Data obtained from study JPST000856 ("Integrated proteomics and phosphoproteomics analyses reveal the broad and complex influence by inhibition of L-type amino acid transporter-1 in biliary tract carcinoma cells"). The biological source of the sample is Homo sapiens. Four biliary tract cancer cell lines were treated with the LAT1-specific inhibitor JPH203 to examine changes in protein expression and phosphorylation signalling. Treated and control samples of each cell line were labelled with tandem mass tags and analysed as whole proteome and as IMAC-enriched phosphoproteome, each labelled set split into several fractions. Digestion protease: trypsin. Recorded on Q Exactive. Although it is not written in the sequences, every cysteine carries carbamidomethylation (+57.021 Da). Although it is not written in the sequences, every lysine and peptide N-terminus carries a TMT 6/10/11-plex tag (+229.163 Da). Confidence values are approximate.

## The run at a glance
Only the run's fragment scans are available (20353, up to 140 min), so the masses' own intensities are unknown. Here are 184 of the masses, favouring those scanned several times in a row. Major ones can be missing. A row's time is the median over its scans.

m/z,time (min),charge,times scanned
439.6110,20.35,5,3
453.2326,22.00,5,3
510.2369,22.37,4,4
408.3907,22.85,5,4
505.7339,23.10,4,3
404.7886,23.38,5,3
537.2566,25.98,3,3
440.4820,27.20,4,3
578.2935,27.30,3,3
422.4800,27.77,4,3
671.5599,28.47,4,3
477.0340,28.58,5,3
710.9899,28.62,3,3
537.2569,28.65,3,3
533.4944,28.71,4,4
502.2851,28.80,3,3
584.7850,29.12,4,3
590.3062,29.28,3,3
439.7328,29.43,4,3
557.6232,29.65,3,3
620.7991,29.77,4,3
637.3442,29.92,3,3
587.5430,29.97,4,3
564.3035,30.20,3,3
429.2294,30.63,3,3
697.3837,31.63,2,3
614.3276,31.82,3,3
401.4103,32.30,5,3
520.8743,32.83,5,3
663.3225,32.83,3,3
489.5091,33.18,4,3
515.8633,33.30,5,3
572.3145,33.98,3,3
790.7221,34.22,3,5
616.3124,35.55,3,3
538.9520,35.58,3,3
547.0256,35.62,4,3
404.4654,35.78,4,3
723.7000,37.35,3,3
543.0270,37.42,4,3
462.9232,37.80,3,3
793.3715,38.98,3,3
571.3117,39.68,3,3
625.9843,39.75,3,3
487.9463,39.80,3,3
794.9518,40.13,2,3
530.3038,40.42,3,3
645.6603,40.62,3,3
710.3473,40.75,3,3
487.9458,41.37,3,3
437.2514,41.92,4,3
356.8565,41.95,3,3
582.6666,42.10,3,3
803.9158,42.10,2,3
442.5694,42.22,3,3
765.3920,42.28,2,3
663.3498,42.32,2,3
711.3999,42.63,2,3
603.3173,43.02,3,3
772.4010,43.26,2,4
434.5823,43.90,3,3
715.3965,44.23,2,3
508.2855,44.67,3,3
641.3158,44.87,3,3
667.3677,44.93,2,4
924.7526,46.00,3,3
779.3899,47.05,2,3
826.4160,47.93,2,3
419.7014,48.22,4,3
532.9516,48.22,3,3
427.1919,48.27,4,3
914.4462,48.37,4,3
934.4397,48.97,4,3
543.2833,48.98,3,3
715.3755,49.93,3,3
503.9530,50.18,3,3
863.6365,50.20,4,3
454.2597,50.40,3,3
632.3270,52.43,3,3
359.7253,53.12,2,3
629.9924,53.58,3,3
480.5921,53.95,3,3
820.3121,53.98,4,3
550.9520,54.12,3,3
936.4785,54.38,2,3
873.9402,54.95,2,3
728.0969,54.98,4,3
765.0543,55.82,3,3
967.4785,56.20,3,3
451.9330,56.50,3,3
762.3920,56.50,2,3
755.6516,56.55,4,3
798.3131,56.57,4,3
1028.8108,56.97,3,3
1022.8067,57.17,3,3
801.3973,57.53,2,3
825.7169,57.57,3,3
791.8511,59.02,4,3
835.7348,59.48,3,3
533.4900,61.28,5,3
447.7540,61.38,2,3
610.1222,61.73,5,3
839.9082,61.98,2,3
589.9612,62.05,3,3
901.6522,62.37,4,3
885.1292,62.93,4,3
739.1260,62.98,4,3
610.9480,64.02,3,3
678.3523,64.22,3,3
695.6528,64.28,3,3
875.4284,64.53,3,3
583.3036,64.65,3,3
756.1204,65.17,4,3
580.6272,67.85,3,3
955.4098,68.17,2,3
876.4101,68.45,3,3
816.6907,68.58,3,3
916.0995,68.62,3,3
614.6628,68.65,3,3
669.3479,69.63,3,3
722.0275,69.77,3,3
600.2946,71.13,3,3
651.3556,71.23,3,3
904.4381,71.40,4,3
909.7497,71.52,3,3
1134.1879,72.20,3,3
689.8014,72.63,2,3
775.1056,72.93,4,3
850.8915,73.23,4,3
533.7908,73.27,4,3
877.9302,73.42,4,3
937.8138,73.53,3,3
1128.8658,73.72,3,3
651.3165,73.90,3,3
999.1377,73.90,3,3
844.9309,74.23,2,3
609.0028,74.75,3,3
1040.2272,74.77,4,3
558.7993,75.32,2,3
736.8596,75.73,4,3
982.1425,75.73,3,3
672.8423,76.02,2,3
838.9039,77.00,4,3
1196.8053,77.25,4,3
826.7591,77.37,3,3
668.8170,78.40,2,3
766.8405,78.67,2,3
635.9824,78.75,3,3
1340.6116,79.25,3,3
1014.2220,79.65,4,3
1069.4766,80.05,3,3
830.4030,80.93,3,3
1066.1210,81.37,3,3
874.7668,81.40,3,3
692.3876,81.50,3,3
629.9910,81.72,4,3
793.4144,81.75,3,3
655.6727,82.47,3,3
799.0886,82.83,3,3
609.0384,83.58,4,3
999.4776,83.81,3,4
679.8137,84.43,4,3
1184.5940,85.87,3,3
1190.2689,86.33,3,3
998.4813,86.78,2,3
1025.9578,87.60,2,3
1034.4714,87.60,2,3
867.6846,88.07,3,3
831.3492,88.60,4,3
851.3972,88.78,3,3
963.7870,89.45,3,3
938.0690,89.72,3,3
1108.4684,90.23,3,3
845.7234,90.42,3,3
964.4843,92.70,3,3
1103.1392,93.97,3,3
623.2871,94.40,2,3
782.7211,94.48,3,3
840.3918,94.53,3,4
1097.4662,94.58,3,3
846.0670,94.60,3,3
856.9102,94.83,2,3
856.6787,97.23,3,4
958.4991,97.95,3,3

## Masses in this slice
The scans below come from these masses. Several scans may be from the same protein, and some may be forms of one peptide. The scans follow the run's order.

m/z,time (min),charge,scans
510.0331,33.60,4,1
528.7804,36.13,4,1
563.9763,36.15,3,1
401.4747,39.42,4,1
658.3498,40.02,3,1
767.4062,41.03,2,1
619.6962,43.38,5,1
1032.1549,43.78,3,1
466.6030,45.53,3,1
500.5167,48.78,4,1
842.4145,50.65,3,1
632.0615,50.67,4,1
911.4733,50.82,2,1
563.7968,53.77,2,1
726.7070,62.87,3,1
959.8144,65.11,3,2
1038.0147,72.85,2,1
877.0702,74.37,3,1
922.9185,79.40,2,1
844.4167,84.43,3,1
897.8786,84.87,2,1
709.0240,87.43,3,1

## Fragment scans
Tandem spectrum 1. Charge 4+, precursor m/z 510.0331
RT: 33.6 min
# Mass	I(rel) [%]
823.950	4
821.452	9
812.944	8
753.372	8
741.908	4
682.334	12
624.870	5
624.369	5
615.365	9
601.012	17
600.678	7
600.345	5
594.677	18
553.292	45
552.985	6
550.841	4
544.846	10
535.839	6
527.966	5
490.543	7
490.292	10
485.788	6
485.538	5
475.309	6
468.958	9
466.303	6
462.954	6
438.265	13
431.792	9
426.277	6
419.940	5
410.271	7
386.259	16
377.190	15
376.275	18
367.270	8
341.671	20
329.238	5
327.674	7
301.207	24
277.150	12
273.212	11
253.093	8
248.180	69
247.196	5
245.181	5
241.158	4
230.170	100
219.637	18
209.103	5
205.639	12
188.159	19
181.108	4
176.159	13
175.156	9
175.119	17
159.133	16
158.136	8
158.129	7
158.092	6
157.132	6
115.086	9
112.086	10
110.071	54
Assigned peaks:
376.275  y(1) +K
367.270  y(2)++ +K
245.181  y(2)+++
431.792  y(3)++ +E
301.207  b(1) +A
438.265  b(2) +H
219.637  b(2)++
553.292  b(3) +D
277.150  b(3)++
682.334  b(4) +E
341.671  b(4)++
753.372  b(5) +A
377.190  b(5)++
466.303  y(4)-H3PO4++
273.212  a(1)
410.271  a(2)
485.538  precursor-H3PO4++++
110.071  immonium H
112.086  immonium R-NH3
230.170  intact tag
485.788  precursor-H3PO4++++ isotope
Possible peptides:
1. AHDEAVRS(+79.97)EKK (prob. 99%)

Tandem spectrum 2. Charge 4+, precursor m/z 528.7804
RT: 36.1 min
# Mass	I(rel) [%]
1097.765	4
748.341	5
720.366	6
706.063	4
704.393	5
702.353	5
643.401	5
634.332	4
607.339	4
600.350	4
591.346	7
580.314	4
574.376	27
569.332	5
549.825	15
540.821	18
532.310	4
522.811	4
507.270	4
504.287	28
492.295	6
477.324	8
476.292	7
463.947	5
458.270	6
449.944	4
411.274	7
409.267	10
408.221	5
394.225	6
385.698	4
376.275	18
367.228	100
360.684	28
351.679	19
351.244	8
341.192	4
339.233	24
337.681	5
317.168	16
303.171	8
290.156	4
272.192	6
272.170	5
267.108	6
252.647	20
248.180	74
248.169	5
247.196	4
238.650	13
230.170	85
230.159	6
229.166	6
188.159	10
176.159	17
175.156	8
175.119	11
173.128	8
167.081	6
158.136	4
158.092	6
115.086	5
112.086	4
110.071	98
Assigned peaks:
376.275  y(1) +K
477.324  y(2) +T
574.376  y(3) +P
367.228  b(1) +H
504.287  b(2) +H
252.647  b(2)++
317.168  b(3)++ +E
720.366  b(4) +S
360.684  b(4)++
230.159  y(2)-H2O++
643.401  y(4)-H3PO4
492.295  y(7)-H3PO4++
540.821  y(8)-H3PO4++
591.346  y(9)-H3PO4++
702.353  b(4)-H2O
351.679  b(4)-H2O++
408.221  b(5)-H2O++
507.270  b(7)-H2O++
339.233  a(1)
476.292  a(2)
267.108  internal HE
341.192  internal PSR
110.071  immonium H
112.086  immonium R-NH3
230.170  intact tag
Possible peptides:
1. HHESITPPSRS(+79.97)PTK (prob. 40%)
2. HHESIT(+79.97)PPSRSPTK (prob. 25%)
3. HHES(+79.97)ITPPSRSPTK (prob. 25%)
4. HHESITPPS(+79.97)RSPTK (prob. 5%)

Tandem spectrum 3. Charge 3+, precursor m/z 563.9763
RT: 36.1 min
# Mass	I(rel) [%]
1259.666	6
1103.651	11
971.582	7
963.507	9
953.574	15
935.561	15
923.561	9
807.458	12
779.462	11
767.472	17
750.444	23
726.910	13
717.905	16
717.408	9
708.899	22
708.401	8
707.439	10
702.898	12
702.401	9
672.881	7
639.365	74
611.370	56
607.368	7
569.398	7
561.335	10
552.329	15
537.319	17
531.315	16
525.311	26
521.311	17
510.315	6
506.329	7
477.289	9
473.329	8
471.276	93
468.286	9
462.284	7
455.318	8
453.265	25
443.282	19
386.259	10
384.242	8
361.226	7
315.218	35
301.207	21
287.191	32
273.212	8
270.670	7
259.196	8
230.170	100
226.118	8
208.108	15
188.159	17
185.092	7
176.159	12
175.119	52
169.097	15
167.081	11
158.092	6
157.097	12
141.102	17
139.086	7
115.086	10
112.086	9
Assigned peaks:
175.119  y(1) +R
315.218  y(3)++ +PK
287.191  b(1) +G
384.242  b(2) +P
471.276  b(3) +S
639.365  b(5) +PA
807.458  b(7) +PA
158.092  y(1)-NH3
953.574  y(7)-H3PO4
477.289  y(7)-H3PO4++
561.335  y(9)-H3PO4++
453.265  b(3)-H2O
963.507  b(9)-H3PO4
259.196  a(1)
443.282  a(3)
611.370  a(5)
779.462  a(7)
531.315  precursor-H3PO4+++
112.086  immonium R-NH3
230.170  intact tag
Possible peptides:
1. GPSPAPASS(+79.97)PKR (prob. 85%)
2. GPSPAPAS(+79.97)SPKR (prob. 15%)

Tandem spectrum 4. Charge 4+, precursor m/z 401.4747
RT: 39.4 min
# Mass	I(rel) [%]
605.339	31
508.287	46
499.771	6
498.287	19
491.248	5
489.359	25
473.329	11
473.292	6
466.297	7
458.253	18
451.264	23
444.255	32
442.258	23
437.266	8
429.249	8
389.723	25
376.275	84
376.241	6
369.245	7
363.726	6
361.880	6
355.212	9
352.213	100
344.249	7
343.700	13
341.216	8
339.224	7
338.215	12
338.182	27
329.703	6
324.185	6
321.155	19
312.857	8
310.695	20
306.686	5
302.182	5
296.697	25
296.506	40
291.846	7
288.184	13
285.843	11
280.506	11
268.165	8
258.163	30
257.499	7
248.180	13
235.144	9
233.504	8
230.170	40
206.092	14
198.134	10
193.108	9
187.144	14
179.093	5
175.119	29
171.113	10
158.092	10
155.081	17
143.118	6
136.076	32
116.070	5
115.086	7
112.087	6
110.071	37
Assigned peaks:
376.275  y(1) +K
489.359  y(2) +L
258.163  b(2)++ +ER
306.686  b(3)++ +P
355.212  b(4)++ +P
498.287  b(2)-NH3
389.723  b(5)-H3PO4++
458.253  b(6)-H3PO4++
110.071  immonium H
112.087  immonium R-NH3
230.170  intact tag
Possible peptides:
1. ERPPS(+79.97)HTLK (prob. 98%)

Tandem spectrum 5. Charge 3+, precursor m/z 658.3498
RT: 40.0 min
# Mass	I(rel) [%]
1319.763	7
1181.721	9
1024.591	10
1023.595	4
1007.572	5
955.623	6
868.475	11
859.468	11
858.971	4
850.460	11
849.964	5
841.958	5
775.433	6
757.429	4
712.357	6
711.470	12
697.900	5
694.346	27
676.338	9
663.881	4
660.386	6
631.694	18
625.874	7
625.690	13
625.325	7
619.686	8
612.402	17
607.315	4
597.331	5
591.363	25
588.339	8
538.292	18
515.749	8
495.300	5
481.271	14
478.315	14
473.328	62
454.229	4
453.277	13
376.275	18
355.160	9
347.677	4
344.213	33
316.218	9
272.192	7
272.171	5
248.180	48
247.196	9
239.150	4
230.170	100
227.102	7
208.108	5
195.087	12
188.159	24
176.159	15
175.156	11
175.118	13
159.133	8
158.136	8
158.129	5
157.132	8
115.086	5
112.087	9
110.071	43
Assigned peaks:
376.275  y(1) +K
473.328  y(2) +P
955.623  y(6)
478.315  y(6)++
1181.721  y(8) +PE
591.363  y(8)++
344.213  b(1) +N
481.271  b(2) +H
538.292  b(3) +G
625.325  b(4) +S
612.402  y(3)-NH3
711.470  y(4)-NH3
625.874  y(9)-H3PO4++
697.900  y(11)-H3PO4++
607.315  b(4)-H2O
694.346  b(5)-H3PO4
347.677  b(5)-H3PO4++
316.218  a(1)
453.277  a(2)
597.331  a(4)
625.690  precursor-H3PO4+++
195.087  internal HG
227.102  internal PE
355.160  internal PEQ
454.229  internal PEQV
110.071  immonium H
112.087  immonium R-NH3
230.170  intact tag
Possible peptides:
1. NHGSS(+79.97)PEQVVRPK (prob. 99%)

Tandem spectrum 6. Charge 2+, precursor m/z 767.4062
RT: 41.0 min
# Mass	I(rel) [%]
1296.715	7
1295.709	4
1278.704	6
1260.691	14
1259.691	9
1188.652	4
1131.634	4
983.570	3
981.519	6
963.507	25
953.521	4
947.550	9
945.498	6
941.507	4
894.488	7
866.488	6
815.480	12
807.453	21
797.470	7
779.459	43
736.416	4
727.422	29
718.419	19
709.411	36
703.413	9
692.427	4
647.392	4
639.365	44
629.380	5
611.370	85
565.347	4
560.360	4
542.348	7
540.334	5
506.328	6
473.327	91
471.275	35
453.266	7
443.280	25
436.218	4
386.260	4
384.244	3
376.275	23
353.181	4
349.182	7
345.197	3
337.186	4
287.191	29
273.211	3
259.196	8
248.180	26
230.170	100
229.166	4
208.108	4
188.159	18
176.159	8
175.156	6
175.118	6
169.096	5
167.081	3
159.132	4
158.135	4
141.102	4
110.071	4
Against scan 3, this peptide measures about 156.11 Da lighter. The peaks in common include that scan's b(1), b(2), b(3), b(5) and b(7).
Assigned peaks:
376.275  y(1) +K
473.327  y(2) +P
287.191  b(1) +G
384.244  b(2) +P
471.275  b(3) +S
639.365  b(5) +PA
736.416  b(6) +P
807.453  b(7) +A
894.488  b(8) +S
542.348  y(3)-H3PO4
629.380  y(4)-H3PO4
797.470  y(6)-H3PO4
453.266  b(3)-H2O
963.507  b(9)-H3PO4
259.196  a(1)
443.280  a(3)
611.370  a(5)
779.459  a(7)
866.488  a(8)
718.419  precursor-H3PO4++
337.186  internal PAPA
353.181  internal PSPA
230.170  intact tag
Possible peptides:
1. GPSPAPASS(+79.97)PK (prob. 95%)

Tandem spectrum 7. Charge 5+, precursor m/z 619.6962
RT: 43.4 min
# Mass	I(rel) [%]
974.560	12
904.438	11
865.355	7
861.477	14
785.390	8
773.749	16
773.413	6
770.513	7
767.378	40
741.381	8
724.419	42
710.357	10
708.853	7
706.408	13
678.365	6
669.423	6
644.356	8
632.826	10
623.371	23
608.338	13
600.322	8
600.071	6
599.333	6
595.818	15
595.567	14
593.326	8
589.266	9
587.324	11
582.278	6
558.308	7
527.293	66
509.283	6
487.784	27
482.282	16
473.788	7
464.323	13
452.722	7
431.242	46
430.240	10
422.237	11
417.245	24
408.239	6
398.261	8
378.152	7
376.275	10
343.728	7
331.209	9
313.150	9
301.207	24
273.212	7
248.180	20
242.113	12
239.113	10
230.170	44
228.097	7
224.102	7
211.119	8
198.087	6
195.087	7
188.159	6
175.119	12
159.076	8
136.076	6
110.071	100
Assigned peaks:
175.119  y(1) +R
430.240  y(4) +PGT
527.293  y(5) +P
865.355  y(9)
301.207  b(1) +A
398.261  b(2) +P
623.371  b(4) +PQ
724.419  b(5) +T
861.477  b(6) +H
431.242  b(6)++
974.560  b(7) +L
487.784  b(7)++
608.338  b(10)++ +PSG
509.283  y(5)-H2O
710.357  y(8)-H3PO4
767.378  y(9)-H3PO4
904.438  y(10)-H3PO4
452.722  y(10)-H3PO4++
582.278  y(13)-H3PO4++
706.408  b(5)-H2O
422.237  b(6)-H2O++
599.333  b(10)-H2O++
678.365  b(12)-H2O++
273.212  a(1)
159.076  internal AS
195.087  internal HG
211.119  internal TH-CO
224.102  internal PSG-H2O
239.113  internal TH
242.113  internal PSG
313.150  internal PSGA
110.071  immonium H
230.170  intact tag
Possible peptides:
1. APPQTHLPSGASSGTGSASATHGGGS(+79.97)PPGTR (prob. 90%)

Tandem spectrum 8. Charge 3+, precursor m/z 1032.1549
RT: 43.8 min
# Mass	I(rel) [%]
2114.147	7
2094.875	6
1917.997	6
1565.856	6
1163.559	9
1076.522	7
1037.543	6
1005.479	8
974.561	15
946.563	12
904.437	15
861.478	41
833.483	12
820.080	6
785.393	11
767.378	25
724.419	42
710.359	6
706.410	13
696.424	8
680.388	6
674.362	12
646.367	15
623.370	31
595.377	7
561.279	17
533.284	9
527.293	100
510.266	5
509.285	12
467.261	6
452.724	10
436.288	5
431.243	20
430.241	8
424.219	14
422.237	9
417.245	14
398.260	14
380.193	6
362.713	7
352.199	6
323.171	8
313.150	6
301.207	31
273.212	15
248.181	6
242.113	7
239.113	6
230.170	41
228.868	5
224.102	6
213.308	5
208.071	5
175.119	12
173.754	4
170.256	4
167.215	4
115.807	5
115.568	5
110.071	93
Same neutral mass as scan 7, in a different charge state and at about the same time. Shared peaks include that scan's b(4), b(5), b(6), b(6)++, b(7), y(1), y(4) and y(5).
Assigned peaks:
175.119  y(1) +R
430.241  y(4) +PGT
527.293  y(5) +P
301.207  b(1) +A
398.260  b(2) +P
623.370  b(4) +PQ
724.419  b(5) +T
861.478  b(6) +H
431.243  b(6)++
974.561  b(7) +L
509.285  y(5)-H2O
510.266  y(5)-NH3
710.359  y(8)-H3PO4
767.378  y(9)-H3PO4
904.437  y(10)-H3PO4
452.724  y(10)-H3PO4++
1005.479  y(11)-H3PO4
1076.522  y(12)-H3PO4
1163.559  y(13)-H3PO4
706.410  b(5)-H2O
422.237  b(6)-H2O++
273.212  a(1)
595.377  a(4)
696.424  a(5)
833.483  a(6)
946.563  a(7)
224.102  internal PSG-H2O
239.113  internal TH
242.113  internal PSG
313.150  internal PSGA
323.171  internal PPQ
352.199  internal THL
424.219  internal PPQT
561.279  internal PPQTH
674.362  internal PPQTHL
110.071  immonium H
230.170  intact tag
Possible peptides:
1. APPQTHLPSGASSGTGSASATHGGGS(+79.97)PPGTR (prob. 99%)

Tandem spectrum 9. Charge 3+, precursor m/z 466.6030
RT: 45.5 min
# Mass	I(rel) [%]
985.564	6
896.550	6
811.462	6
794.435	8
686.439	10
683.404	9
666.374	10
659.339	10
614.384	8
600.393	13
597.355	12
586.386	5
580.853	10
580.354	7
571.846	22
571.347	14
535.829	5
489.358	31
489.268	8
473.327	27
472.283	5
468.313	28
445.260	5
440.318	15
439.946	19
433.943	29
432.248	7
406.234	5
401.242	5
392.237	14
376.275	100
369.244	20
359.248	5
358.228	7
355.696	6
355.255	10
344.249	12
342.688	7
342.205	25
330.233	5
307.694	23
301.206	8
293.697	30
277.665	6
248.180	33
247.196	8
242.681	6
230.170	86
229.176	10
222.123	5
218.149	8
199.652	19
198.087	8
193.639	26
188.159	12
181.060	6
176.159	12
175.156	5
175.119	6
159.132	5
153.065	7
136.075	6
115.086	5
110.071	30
Assigned peaks:
376.275  y(1) +K
489.358  y(2) +L
193.639  b(1)++ +R
614.384  b(3) +VE
307.694  b(3)++
359.248  y(1)-NH3
600.393  y(3)-NH3
686.439  y(4)-H3PO4
468.313  b(2)-NH3
597.355  b(3)-NH3
683.404  b(4)-H3PO4
342.205  b(4)-H3PO4++
811.462  b(5)-H3PO4
406.234  b(5)-H3PO4++
586.386  a(3)
433.943  precursor-H3PO4+++
230.170  intact tag
Possible peptides:
1. RVES(+79.97)QLK (prob. 99%)

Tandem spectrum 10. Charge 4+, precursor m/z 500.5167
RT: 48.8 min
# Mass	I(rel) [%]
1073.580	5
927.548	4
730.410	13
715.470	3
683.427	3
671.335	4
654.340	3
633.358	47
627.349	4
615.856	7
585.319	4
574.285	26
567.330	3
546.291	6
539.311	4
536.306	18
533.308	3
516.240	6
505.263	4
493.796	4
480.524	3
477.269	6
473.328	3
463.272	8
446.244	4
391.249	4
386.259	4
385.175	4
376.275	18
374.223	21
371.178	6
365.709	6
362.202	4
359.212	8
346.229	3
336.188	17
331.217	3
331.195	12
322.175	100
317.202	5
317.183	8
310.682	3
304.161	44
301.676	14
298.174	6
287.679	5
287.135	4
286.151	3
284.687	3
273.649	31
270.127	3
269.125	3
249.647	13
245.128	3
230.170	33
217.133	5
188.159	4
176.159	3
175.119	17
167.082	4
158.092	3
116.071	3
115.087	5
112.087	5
Assigned peaks:
175.119  y(1) +R
304.161  y(2) +E
516.240  y(4) +PD
493.796  y(6)++ +LK
567.330  y(7)++ +F
615.856  y(8)++ +P
359.212  b(1) +E
446.244  b(2) +S
301.676  b(3)++ +R
385.175  b(4)++ +S(+79.97)
158.092  y(1)-NH3
286.151  y(2)-H2O
287.135  y(2)-NH3
585.319  b(3)-NH3
336.188  b(4)-H3PO4++
331.217  a(1)
683.427  internal LKPD
715.470  internal PFLK
927.548  internal PFLKPD
112.087  immonium R-NH3
230.170  intact tag
Possible peptides:
1. ESRS(+79.97)PFLKPDER (prob. 99%)

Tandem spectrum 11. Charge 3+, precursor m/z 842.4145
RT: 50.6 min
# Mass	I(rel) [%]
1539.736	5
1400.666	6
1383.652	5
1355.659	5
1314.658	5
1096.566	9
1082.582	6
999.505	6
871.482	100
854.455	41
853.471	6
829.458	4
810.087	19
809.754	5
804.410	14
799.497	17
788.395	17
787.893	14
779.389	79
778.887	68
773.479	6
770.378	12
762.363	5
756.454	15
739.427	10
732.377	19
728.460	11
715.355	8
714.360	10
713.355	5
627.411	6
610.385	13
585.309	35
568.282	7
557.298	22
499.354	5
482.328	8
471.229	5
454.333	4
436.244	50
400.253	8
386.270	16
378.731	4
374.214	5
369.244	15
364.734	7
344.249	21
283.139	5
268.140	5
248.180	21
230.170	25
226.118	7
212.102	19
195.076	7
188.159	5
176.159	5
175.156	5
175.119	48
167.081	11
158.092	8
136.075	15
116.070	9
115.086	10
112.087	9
Assigned peaks:
175.119  y(1) +R
374.214  y(3) +AQ
585.309  y(5) +PN
732.377  y(6) +F
557.298  y(9)++ +PQR
386.270  b(1) +R
499.354  b(2) +L
627.411  b(3) +Q
756.454  b(4) +E
378.731  b(4)++
871.482  b(5) +D
436.244  b(5)++
1082.582  b(7) +PN
158.092  y(1)-NH3
471.229  y(4)-NH3
568.282  y(5)-NH3
715.355  y(6)-NH3
999.505  y(8)-NH3
1096.566  y(9)-NH3
778.887  y(13)-H3PO4++
482.328  b(2)-NH3
610.385  b(3)-NH3
739.427  b(4)-NH3
853.471  b(5)-H2O
854.455  b(5)-NH3
1314.658  b(9)-H3PO4
728.460  a(4)
809.754  precursor-H3PO4+++
212.102  internal PN
226.118  internal PQ
283.139  internal PNA
112.087  immonium R-NH3
136.075  immonium Y
230.170  intact tag
779.389  y(13)-H3PO4++ isotope
Possible peptides:
1. RLQEDPNYS(+79.97)PQRFPNAQR (prob. 99%)

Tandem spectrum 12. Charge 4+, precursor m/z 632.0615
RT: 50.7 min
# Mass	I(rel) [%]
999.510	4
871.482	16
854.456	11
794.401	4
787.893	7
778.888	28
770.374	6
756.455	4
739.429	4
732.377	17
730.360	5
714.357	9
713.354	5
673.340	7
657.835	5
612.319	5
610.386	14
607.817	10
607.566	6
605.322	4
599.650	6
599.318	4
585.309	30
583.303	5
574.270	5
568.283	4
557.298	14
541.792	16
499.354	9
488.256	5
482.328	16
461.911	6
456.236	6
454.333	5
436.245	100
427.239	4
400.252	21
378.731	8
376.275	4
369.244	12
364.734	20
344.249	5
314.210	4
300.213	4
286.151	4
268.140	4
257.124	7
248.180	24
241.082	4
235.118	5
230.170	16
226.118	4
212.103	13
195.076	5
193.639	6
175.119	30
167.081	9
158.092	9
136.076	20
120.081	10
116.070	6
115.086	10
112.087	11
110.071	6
The same neutral mass as scan 11, in a different charge state and at about the same time. Shared peaks include that scan's b(4), b(4)++, b(5), b(5)++, y(1), y(5), y(6) and y(9)++.
Assigned peaks:
175.119  y(1) +R
488.256  y(4) +NAQ
585.309  y(5) +P
732.377  y(6) +F
557.298  y(9)++ +PQR
193.639  b(1)++ +R
499.354  b(2) +L
314.210  b(3)++ +Q
756.455  b(4) +E
378.731  b(4)++
871.482  b(5) +D
436.245  b(5)++
541.792  b(7)++ +PN
158.092  y(1)-NH3
286.151  y(2)-NH3
568.283  y(5)-NH3
999.510  y(8)-NH3
673.340  y(11)-H3PO4++
730.360  y(12)-H3PO4++
778.888  y(13)-H3PO4++
482.328  b(2)-NH3
610.386  b(3)-NH3
739.429  b(4)-NH3
854.456  b(5)-NH3
427.239  b(5)-H2O++
657.835  b(9)-H3PO4++
607.566  precursor-H3PO4++++
212.103  internal PN
226.118  internal PQ
112.087  immonium R-NH3
120.081  immonium F
136.076  immonium Y
230.170  intact tag
607.817  precursor-H3PO4++++ isotope
Possible peptides:
1. RLQEDPNYS(+79.97)PQRFPNAQR (prob. 99%)

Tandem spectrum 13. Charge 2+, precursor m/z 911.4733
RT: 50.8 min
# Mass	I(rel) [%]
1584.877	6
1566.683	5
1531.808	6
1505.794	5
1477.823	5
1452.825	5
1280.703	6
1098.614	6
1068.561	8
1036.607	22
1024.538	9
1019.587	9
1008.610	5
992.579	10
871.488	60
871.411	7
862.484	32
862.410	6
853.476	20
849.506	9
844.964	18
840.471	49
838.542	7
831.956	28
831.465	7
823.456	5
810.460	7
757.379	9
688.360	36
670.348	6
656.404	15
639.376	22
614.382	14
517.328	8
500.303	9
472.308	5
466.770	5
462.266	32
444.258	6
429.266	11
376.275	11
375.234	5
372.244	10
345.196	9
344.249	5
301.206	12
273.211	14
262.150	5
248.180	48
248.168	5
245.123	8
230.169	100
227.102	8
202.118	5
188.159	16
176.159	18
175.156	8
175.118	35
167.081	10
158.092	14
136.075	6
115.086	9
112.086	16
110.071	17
Assigned peaks:
175.118  y(1) +R
262.150  y(2) +S
375.234  y(3) +L
462.266  y(4) +S
688.360  y(6) +PE
301.206  b(1) +A
372.244  b(2) +A
429.266  b(3) +G
500.303  b(4) +A
656.404  b(5) +R
158.092  y(1)-NH3
245.123  y(2)-NH3
444.258  y(4)-H2O
670.348  y(6)-H2O
757.379  y(7)-H3PO4
1068.561  y(10)-H3PO4
639.376  b(5)-NH3
849.506  b(7)-NH3
1036.607  b(9)-H3PO4
273.211  a(1)
344.249  a(2)
472.308  a(4)
862.484  precursor-H3PO4++
112.086  immonium R-NH3
230.169  intact tag
Possible peptides:
1. AAGARPLTS(+79.97)PESLSR (prob. 98%)

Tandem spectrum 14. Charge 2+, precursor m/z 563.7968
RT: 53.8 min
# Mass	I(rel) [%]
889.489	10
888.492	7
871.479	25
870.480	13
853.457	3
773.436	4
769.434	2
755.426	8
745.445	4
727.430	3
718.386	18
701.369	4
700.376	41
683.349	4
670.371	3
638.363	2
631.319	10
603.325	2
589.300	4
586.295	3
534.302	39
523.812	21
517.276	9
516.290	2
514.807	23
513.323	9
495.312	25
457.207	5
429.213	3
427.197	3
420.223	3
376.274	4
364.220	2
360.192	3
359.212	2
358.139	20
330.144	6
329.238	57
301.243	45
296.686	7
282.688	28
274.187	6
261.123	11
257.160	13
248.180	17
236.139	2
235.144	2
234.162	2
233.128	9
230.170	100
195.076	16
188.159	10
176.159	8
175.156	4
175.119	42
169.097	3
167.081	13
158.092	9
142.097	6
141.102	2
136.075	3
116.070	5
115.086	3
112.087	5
Assigned peaks:
175.119  y(1) +R
274.187  y(2) +V
534.302  y(4) +PY
329.238  b(1) +V
158.092  y(1)-NH3
257.160  y(2)-NH3
420.223  y(3)-NH3
516.290  y(4)-H2O
517.276  y(4)-NH3
603.325  y(5)-H3PO4
700.376  y(6)-H3PO4
495.312  b(3)-H3PO4
755.426  b(5)-H3PO4
301.243  a(1)
514.807  precursor-H3PO4++
233.128  internal PY-CO
261.123  internal PY
360.192  internal PYV
112.087  immonium R-NH3
136.075  immonium Y
230.170  intact tag
Possible peptides:
1. VPS(+79.97)PYVR (prob. 99%)

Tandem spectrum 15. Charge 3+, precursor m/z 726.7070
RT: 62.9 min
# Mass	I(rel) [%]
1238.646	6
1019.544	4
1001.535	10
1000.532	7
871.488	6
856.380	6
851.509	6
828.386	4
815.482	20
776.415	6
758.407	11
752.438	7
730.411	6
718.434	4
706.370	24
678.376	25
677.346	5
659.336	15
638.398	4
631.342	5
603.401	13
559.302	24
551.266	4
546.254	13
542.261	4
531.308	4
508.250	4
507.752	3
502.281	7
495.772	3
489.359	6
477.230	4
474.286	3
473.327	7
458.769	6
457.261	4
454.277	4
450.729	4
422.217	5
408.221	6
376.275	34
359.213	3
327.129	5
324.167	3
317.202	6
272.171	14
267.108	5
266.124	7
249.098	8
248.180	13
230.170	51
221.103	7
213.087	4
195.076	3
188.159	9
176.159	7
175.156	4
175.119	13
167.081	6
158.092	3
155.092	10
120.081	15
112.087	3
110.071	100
Assigned peaks:
376.275  y(1) +K
489.359  y(2) +I
603.401  y(3) +N
718.434  y(4) +D
815.482  y(5) +P
317.202  b(1) +S
477.230  b(2) +C
856.380  b(5) +S(+79.97)LV
546.254  b(3)-H3PO4
659.336  b(4)-H3PO4
758.407  b(5)-H3PO4
871.488  b(6)-H3PO4
1000.532  b(7)-H3PO4
828.386  a(5)
327.129  internal PDN
508.250  internal LEHQ
110.071  immonium H
230.170  intact tag
Possible peptides:
1. SCS(+79.97)LVLEHQPDNIK (prob. 99%)

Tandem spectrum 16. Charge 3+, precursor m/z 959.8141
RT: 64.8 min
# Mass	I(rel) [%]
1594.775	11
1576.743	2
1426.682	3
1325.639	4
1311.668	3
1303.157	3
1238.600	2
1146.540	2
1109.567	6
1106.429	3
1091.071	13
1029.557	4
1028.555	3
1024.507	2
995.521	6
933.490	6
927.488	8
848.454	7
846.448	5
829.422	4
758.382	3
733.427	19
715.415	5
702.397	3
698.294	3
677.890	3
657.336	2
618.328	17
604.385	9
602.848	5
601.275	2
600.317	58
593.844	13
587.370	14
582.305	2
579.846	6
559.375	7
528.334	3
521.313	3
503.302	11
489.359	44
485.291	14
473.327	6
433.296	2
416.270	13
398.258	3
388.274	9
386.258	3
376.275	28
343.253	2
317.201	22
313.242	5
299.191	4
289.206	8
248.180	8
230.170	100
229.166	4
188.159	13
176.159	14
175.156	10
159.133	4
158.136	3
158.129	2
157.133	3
Assigned peaks:
376.275  y(1) +K
489.359  y(2) +L
604.385  y(3) +D
733.427  y(4) +E
848.454  y(5) +D
995.521  y(6) +F
1109.567  y(7) +N
1238.600  y(8) +E
1325.639  y(9) +S
1426.682  y(10) +T
1594.775  y(12) +PA
317.201  b(1) +S
416.270  b(2) +V
503.302  b(3) +S
715.415  y(4)-H2O
398.258  b(2)-H2O
485.291  b(3)-H2O
600.317  b(4)-NH3
657.336  b(5)-NH3
289.206  a(1)
388.274  a(2)
230.170  intact tag
Possible peptides:
1. SVSNGT(+79.97)AKPATSENFDEDLK (prob. 55%)
2. SVSNGTAKPAT(+79.97)SENFDEDLK (prob. 25%)
3. SVS(+79.97)NGTAKPATSENFDEDLK (prob. 5%)

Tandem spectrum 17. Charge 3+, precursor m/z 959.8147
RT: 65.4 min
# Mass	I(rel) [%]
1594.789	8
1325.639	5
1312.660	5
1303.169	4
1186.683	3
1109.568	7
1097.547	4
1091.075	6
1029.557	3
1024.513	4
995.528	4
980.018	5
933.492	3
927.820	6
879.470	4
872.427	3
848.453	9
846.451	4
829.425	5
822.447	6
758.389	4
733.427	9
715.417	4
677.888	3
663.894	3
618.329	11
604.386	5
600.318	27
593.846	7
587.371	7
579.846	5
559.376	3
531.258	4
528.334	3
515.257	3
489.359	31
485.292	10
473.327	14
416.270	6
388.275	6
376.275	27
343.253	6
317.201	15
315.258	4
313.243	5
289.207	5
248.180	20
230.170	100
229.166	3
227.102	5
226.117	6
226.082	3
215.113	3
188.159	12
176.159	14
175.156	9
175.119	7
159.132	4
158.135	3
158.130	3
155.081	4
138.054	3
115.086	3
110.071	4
Assigned peaks:
376.275  y(1) +K
489.359  y(2) +L
604.386  y(3) +D
733.427  y(4) +E
848.453  y(5) +D
995.528  y(6) +F
1109.568  y(7) +N
1325.639  y(9) +SE
317.201  b(1) +S
416.270  b(2) +V
846.451  b(7)
715.417  y(4)-H2O
485.292  b(3)-H2O
600.318  b(4)-NH3
758.389  b(6)-NH3
829.425  b(7)-NH3
1186.683  b(8)-NH3
593.846  b(8)-NH3++
677.888  b(10)-NH3++
289.207  a(1)
388.275  a(2)
587.371  internal GTAK
230.170  intact tag
Possible peptides:
1. SVSNGTAKPAT(+79.97)SENFDEDLK (prob. 50%)
2. SVS(+79.97)NGTAKPATSENFDEDLK (prob. 25%)
3. SVSNGT(+79.97)AKPATSENFDEDLK (prob. 5%)
4. SVSNGTAKPATS(+79.97)ENFDEDLK (prob. 5%)

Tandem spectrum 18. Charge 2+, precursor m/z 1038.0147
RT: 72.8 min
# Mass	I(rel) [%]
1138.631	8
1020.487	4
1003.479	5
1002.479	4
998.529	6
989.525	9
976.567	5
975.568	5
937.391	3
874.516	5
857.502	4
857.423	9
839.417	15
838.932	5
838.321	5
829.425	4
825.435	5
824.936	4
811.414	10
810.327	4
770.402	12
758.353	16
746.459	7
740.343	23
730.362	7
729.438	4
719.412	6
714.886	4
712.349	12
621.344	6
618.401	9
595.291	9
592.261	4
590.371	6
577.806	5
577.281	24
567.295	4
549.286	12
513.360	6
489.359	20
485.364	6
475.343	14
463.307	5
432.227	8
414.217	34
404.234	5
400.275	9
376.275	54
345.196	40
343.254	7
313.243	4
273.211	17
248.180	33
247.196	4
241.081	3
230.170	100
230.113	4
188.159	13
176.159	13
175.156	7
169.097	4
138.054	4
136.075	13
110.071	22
Assigned peaks:
376.275  y(1) +K
489.359  y(2) +L
618.401  y(3) +E
746.459  y(4) +Q
874.516  y(5) +Q
975.568  y(6) +T
1138.631  y(7) +Y
345.196  b(1) +D
838.321  b(4) +S(+79.97)YY
937.391  b(5) +V
729.438  y(4)-NH3
414.217  b(2)-H3PO4
577.281  b(3)-H3PO4
740.343  b(4)-H3PO4
839.417  b(5)-H3PO4
1002.479  b(6)-H3PO4
810.327  a(4)
136.075  immonium Y
230.170  intact tag
976.567  y(6) isotope
1003.479  b(6)-H3PO4 isotope
Possible peptides:
1. DS(+79.97)YYVYTQQELK (prob. 98%)

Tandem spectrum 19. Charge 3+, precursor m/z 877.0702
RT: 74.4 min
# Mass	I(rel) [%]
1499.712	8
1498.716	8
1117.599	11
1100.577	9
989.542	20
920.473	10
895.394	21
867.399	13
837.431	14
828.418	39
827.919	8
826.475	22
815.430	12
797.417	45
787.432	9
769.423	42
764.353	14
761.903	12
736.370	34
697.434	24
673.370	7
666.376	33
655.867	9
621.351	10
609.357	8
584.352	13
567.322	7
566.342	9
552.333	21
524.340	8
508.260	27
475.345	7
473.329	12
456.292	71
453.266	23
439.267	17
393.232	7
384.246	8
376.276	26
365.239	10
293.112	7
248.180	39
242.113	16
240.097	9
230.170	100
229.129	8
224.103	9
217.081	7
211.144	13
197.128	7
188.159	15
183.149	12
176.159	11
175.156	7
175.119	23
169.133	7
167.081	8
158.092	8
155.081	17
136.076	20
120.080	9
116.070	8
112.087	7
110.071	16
Assigned peaks:
175.119  y(1) +R
456.292  y(4) +PLA
584.352  y(5) +Q
697.434  y(6) +L
826.475  y(7) +E
989.542  y(8) +Y
1117.599  y(9) +Q
384.246  b(2) +PG
764.353  b(6)
895.394  b(7) +M
158.092  y(1)-NH3
229.129  y(2)-NH3
439.267  y(4)-NH3
567.322  y(5)-NH3
1100.577  y(9)-NH3
453.266  b(3)-H3PO4
552.333  b(4)-H3PO4
609.357  b(5)-H3PO4
666.376  b(6)-H3PO4
797.417  b(7)-H3PO4
867.399  a(7)
224.103  internal PGS-H2O
242.113  internal PGS
112.087  immonium R-NH3
136.076  immonium Y
230.170  intact tag
Possible peptides:
1. PGS(+79.97)VGGMPGSCSEQYELQPLAR (prob. 99%)

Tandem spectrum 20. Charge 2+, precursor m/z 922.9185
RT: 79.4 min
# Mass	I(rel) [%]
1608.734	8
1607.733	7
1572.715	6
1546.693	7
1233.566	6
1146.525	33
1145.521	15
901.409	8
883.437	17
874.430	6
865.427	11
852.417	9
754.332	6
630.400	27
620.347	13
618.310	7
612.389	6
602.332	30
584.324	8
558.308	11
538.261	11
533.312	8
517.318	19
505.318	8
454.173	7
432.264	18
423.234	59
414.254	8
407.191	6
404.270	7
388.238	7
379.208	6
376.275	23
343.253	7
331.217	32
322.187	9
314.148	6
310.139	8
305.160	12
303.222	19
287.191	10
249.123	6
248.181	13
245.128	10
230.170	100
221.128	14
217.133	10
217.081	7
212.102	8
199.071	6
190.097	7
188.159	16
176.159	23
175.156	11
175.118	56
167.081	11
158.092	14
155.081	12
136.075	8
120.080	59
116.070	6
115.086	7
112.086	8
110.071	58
Assigned peaks:
175.118  y(1) +R
322.187  y(2) +F
423.234  y(3) +T
538.261  y(4) +D
754.332  y(6) +SE
901.409  y(7) +F
1145.521  y(9) +PF
331.217  b(1) +T
432.264  b(2) +T
533.312  b(3) +T
158.092  y(1)-NH3
305.160  y(2)-NH3
414.254  b(2)-H2O
602.332  b(4)-H3PO4
303.222  a(1)
404.270  a(2)
505.318  a(3)
112.086  immonium R-NH3
120.080  immonium F
230.170  intact tag
Possible peptides:
1. TTTS(+79.97)PFFSEDTFR (prob. 98%)

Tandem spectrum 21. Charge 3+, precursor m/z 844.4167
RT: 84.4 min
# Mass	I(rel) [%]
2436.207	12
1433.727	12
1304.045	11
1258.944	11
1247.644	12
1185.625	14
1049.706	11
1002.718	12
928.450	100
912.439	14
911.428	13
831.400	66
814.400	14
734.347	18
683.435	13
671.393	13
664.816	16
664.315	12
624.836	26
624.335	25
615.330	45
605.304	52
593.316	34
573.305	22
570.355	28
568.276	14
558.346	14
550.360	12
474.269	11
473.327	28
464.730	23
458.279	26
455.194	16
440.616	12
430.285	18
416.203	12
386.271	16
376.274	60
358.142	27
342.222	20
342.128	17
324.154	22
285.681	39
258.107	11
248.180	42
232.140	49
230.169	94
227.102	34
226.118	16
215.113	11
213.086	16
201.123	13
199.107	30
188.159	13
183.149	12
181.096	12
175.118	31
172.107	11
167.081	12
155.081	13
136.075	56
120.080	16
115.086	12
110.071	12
Assigned peaks:
175.118  y(1) +R
232.140  y(2) +G
181.096  y(3)++ +E
474.269  y(4) +I
605.304  y(5) +M
734.347  y(6) +E
831.400  y(7) +P
416.203  y(7)++
928.450  y(8) +P
464.730  y(8)++
386.271  b(1) +R
664.315  b(9)++
215.113  y(2)-NH3
911.428  y(8)-NH3
570.355  b(3)-H3PO4
285.681  b(3)-H3PO4++
683.435  b(4)-H3PO4
342.222  b(4)-H3PO4++
615.330  b(9)-H3PO4++
199.107  internal PE-CO
227.102  internal PE
324.154  internal PPE
358.142  internal PEM
455.194  internal PPEM
568.276  internal PPEMI
136.075  immonium Y
230.169  intact tag
664.816  b(9)++ isotope
912.439  y(8)-NH3 isotope
Possible peptides:
1. RTT(+79.97)LCGTLDYLPPEMIEGR (prob. 75%)
2. RT(+79.97)TLCGTLDYLPPEMIEGR (prob. 20%)

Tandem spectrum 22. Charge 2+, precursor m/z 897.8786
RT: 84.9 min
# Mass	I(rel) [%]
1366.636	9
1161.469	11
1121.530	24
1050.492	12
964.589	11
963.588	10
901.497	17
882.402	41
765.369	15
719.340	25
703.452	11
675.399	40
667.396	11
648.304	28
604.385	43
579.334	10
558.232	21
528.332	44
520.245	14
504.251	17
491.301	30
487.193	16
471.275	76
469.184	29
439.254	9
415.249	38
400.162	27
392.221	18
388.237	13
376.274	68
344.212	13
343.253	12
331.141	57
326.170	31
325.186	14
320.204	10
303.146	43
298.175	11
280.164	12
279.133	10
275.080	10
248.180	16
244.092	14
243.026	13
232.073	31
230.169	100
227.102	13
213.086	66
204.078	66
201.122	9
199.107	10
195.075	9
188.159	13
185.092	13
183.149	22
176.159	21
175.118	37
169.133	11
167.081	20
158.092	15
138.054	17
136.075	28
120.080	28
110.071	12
Assigned peaks:
175.118  y(1) +R
388.237  b(2) +SA
1366.636  b(12)
158.092  y(1)-NH3
230.169  intact tag
Possible peptides:
1. SAS(+79.97)PPPATSSSSSS(+79.97)R (prob. 10%)
2. SAS(+79.97)PPPATS(+79.97)SSSSSR (prob. 10%)
3. SAS(+79.97)PPPAT(+79.97)SSSSSSR (prob. 5%)
4. SAS(+79.97)PPPATSS(+79.97)SSSSR (prob. 5%)

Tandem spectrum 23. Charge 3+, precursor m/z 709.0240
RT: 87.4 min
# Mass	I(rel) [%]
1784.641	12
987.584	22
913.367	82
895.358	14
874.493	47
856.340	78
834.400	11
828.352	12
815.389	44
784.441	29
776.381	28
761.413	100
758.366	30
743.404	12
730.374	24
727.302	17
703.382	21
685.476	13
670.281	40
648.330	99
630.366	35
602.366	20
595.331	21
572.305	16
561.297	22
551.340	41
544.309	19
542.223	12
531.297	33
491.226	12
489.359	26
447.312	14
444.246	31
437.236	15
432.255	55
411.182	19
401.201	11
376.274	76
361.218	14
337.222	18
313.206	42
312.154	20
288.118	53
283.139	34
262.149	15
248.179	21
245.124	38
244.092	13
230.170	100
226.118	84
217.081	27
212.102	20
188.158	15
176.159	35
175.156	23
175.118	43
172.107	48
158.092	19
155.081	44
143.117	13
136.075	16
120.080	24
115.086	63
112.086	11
Assigned peaks:
175.118  y(1) +R
262.149  y(2) +S
361.218  y(3) +V
432.255  y(4) +A
561.297  y(5) +E
648.330  y(6) +S
761.413  y(7) +L
874.493  y(8) +L
987.584  y(9) +L
411.182  b(1) +T(+79.97)
542.223  b(2) +M
670.281  b(3) +Q
727.302  b(4) +G
856.340  b(5) +E
913.367  b(6) +G
158.092  y(1)-NH3
245.124  y(2)-NH3
172.107  y(3)-H2O++
743.404  y(7)-H2O
444.246  b(2)-H3PO4
572.305  b(3)-H3PO4
758.366  b(5)-H3PO4
815.389  b(6)-H3PO4
895.358  b(6)-H2O
828.352  a(5)
155.081  internal GP
217.081  internal SE
226.118  internal PQ
244.092  internal GEG
283.139  internal GPQ
288.118  internal SEA
401.201  internal LSEA
112.086  immonium R-NH3
230.170  intact tag
Possible peptides:
1. T(+79.97)MQGEGPQLLLSEAVSR (prob. 99%)

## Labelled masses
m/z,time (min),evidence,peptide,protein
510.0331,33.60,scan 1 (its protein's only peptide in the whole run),AHDEAVRS(+79.97)EKK,PES1 (rests on one peptide)
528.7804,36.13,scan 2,HHESITPPSRS(+79.97)PTK (site uncertain),SLX4
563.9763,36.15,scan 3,GPSPAPASS(+79.97)PKR (site uncertain),SCAF1
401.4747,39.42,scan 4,ERPPS(+79.97)HTLK,AUTS2
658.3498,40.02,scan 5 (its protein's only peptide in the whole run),NHGSS(+79.97)PEQVVRPK,PJA2 (rests on one peptide)
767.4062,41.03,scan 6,GPSPAPASS(+79.97)PK,SCAF1
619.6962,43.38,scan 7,APPQTHLPSGASSGTGSASATHGGGS(+79.97)PPGTR,BAG6
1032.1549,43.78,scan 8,APPQTHLPSGASSGTGSASATHGGGS(+79.97)PPGTR,BAG6
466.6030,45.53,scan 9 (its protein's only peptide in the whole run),RVES(+79.97)QLK,GOT2 (rests on one peptide)
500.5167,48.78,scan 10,ESRS(+79.97)PFLKPDER,SCAF1
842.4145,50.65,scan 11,RLQEDPNYS(+79.97)PQRFPNAQR,BAG6
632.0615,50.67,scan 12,RLQEDPNYS(+79.97)PQRFPNAQR,BAG6
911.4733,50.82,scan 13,AAGARPLTS(+79.97)PESLSR,BAG6
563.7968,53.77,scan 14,VPS(+79.97)PYVR,AUTS2
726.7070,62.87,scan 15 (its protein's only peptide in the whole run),SCS(+79.97)LVLEHQPDNIK,FKBP8 (rests on one peptide)
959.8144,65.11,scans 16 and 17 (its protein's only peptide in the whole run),SVSNGT(+79.97)AKPATSENFDEDLK (site uncertain),TMEM87B (rests on one peptide)
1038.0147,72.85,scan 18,DS(+79.97)YYVYTQQELK,DOCK5
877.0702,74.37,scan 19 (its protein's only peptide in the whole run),PGS(+79.97)VGGMPGSCSEQYELQPLAR,DISP2 (rests on one peptide)
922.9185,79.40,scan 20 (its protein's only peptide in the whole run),TTTS(+79.97)PFFSEDTFR,ZNF827 (rests on one peptide)
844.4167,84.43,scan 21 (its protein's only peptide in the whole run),RTT(+79.97)LCGTLDYLPPEMIEGR (site uncertain),AURKA (rests on one peptide)
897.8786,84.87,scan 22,SAS(+79.97)PPPATSSSSSS(+79.97)R (only a guess),"SCAF1, if the peptide is right"
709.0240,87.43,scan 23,T(+79.97)MQGEGPQLLLSEAVSR,BAG6

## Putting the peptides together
- Scans 3, 6 and 10: 3 peptides of Splicing factor, arginine/serine-rich 19 (SCAF1, Q9H7N4). These scans cover residues 717-728 and 871-882 of its 1312 residues. Scan 22 may belong here too.
- Scans 4 and 14: 2 peptides of Autism susceptibility gene 2 protein (AUTS2, Q8WXX7). These scans cover residues 939-945 and 1246-1254 of its 1259 residues.
- Scans 7, 8, 11, 12, 13 and 23: 4 peptides of Large proline-rich protein BAG6 (BAG6, P46379). These scans cover residues 88-118, 1053-1069, 1073-1087 and 1109-1126 of its 1132 residues.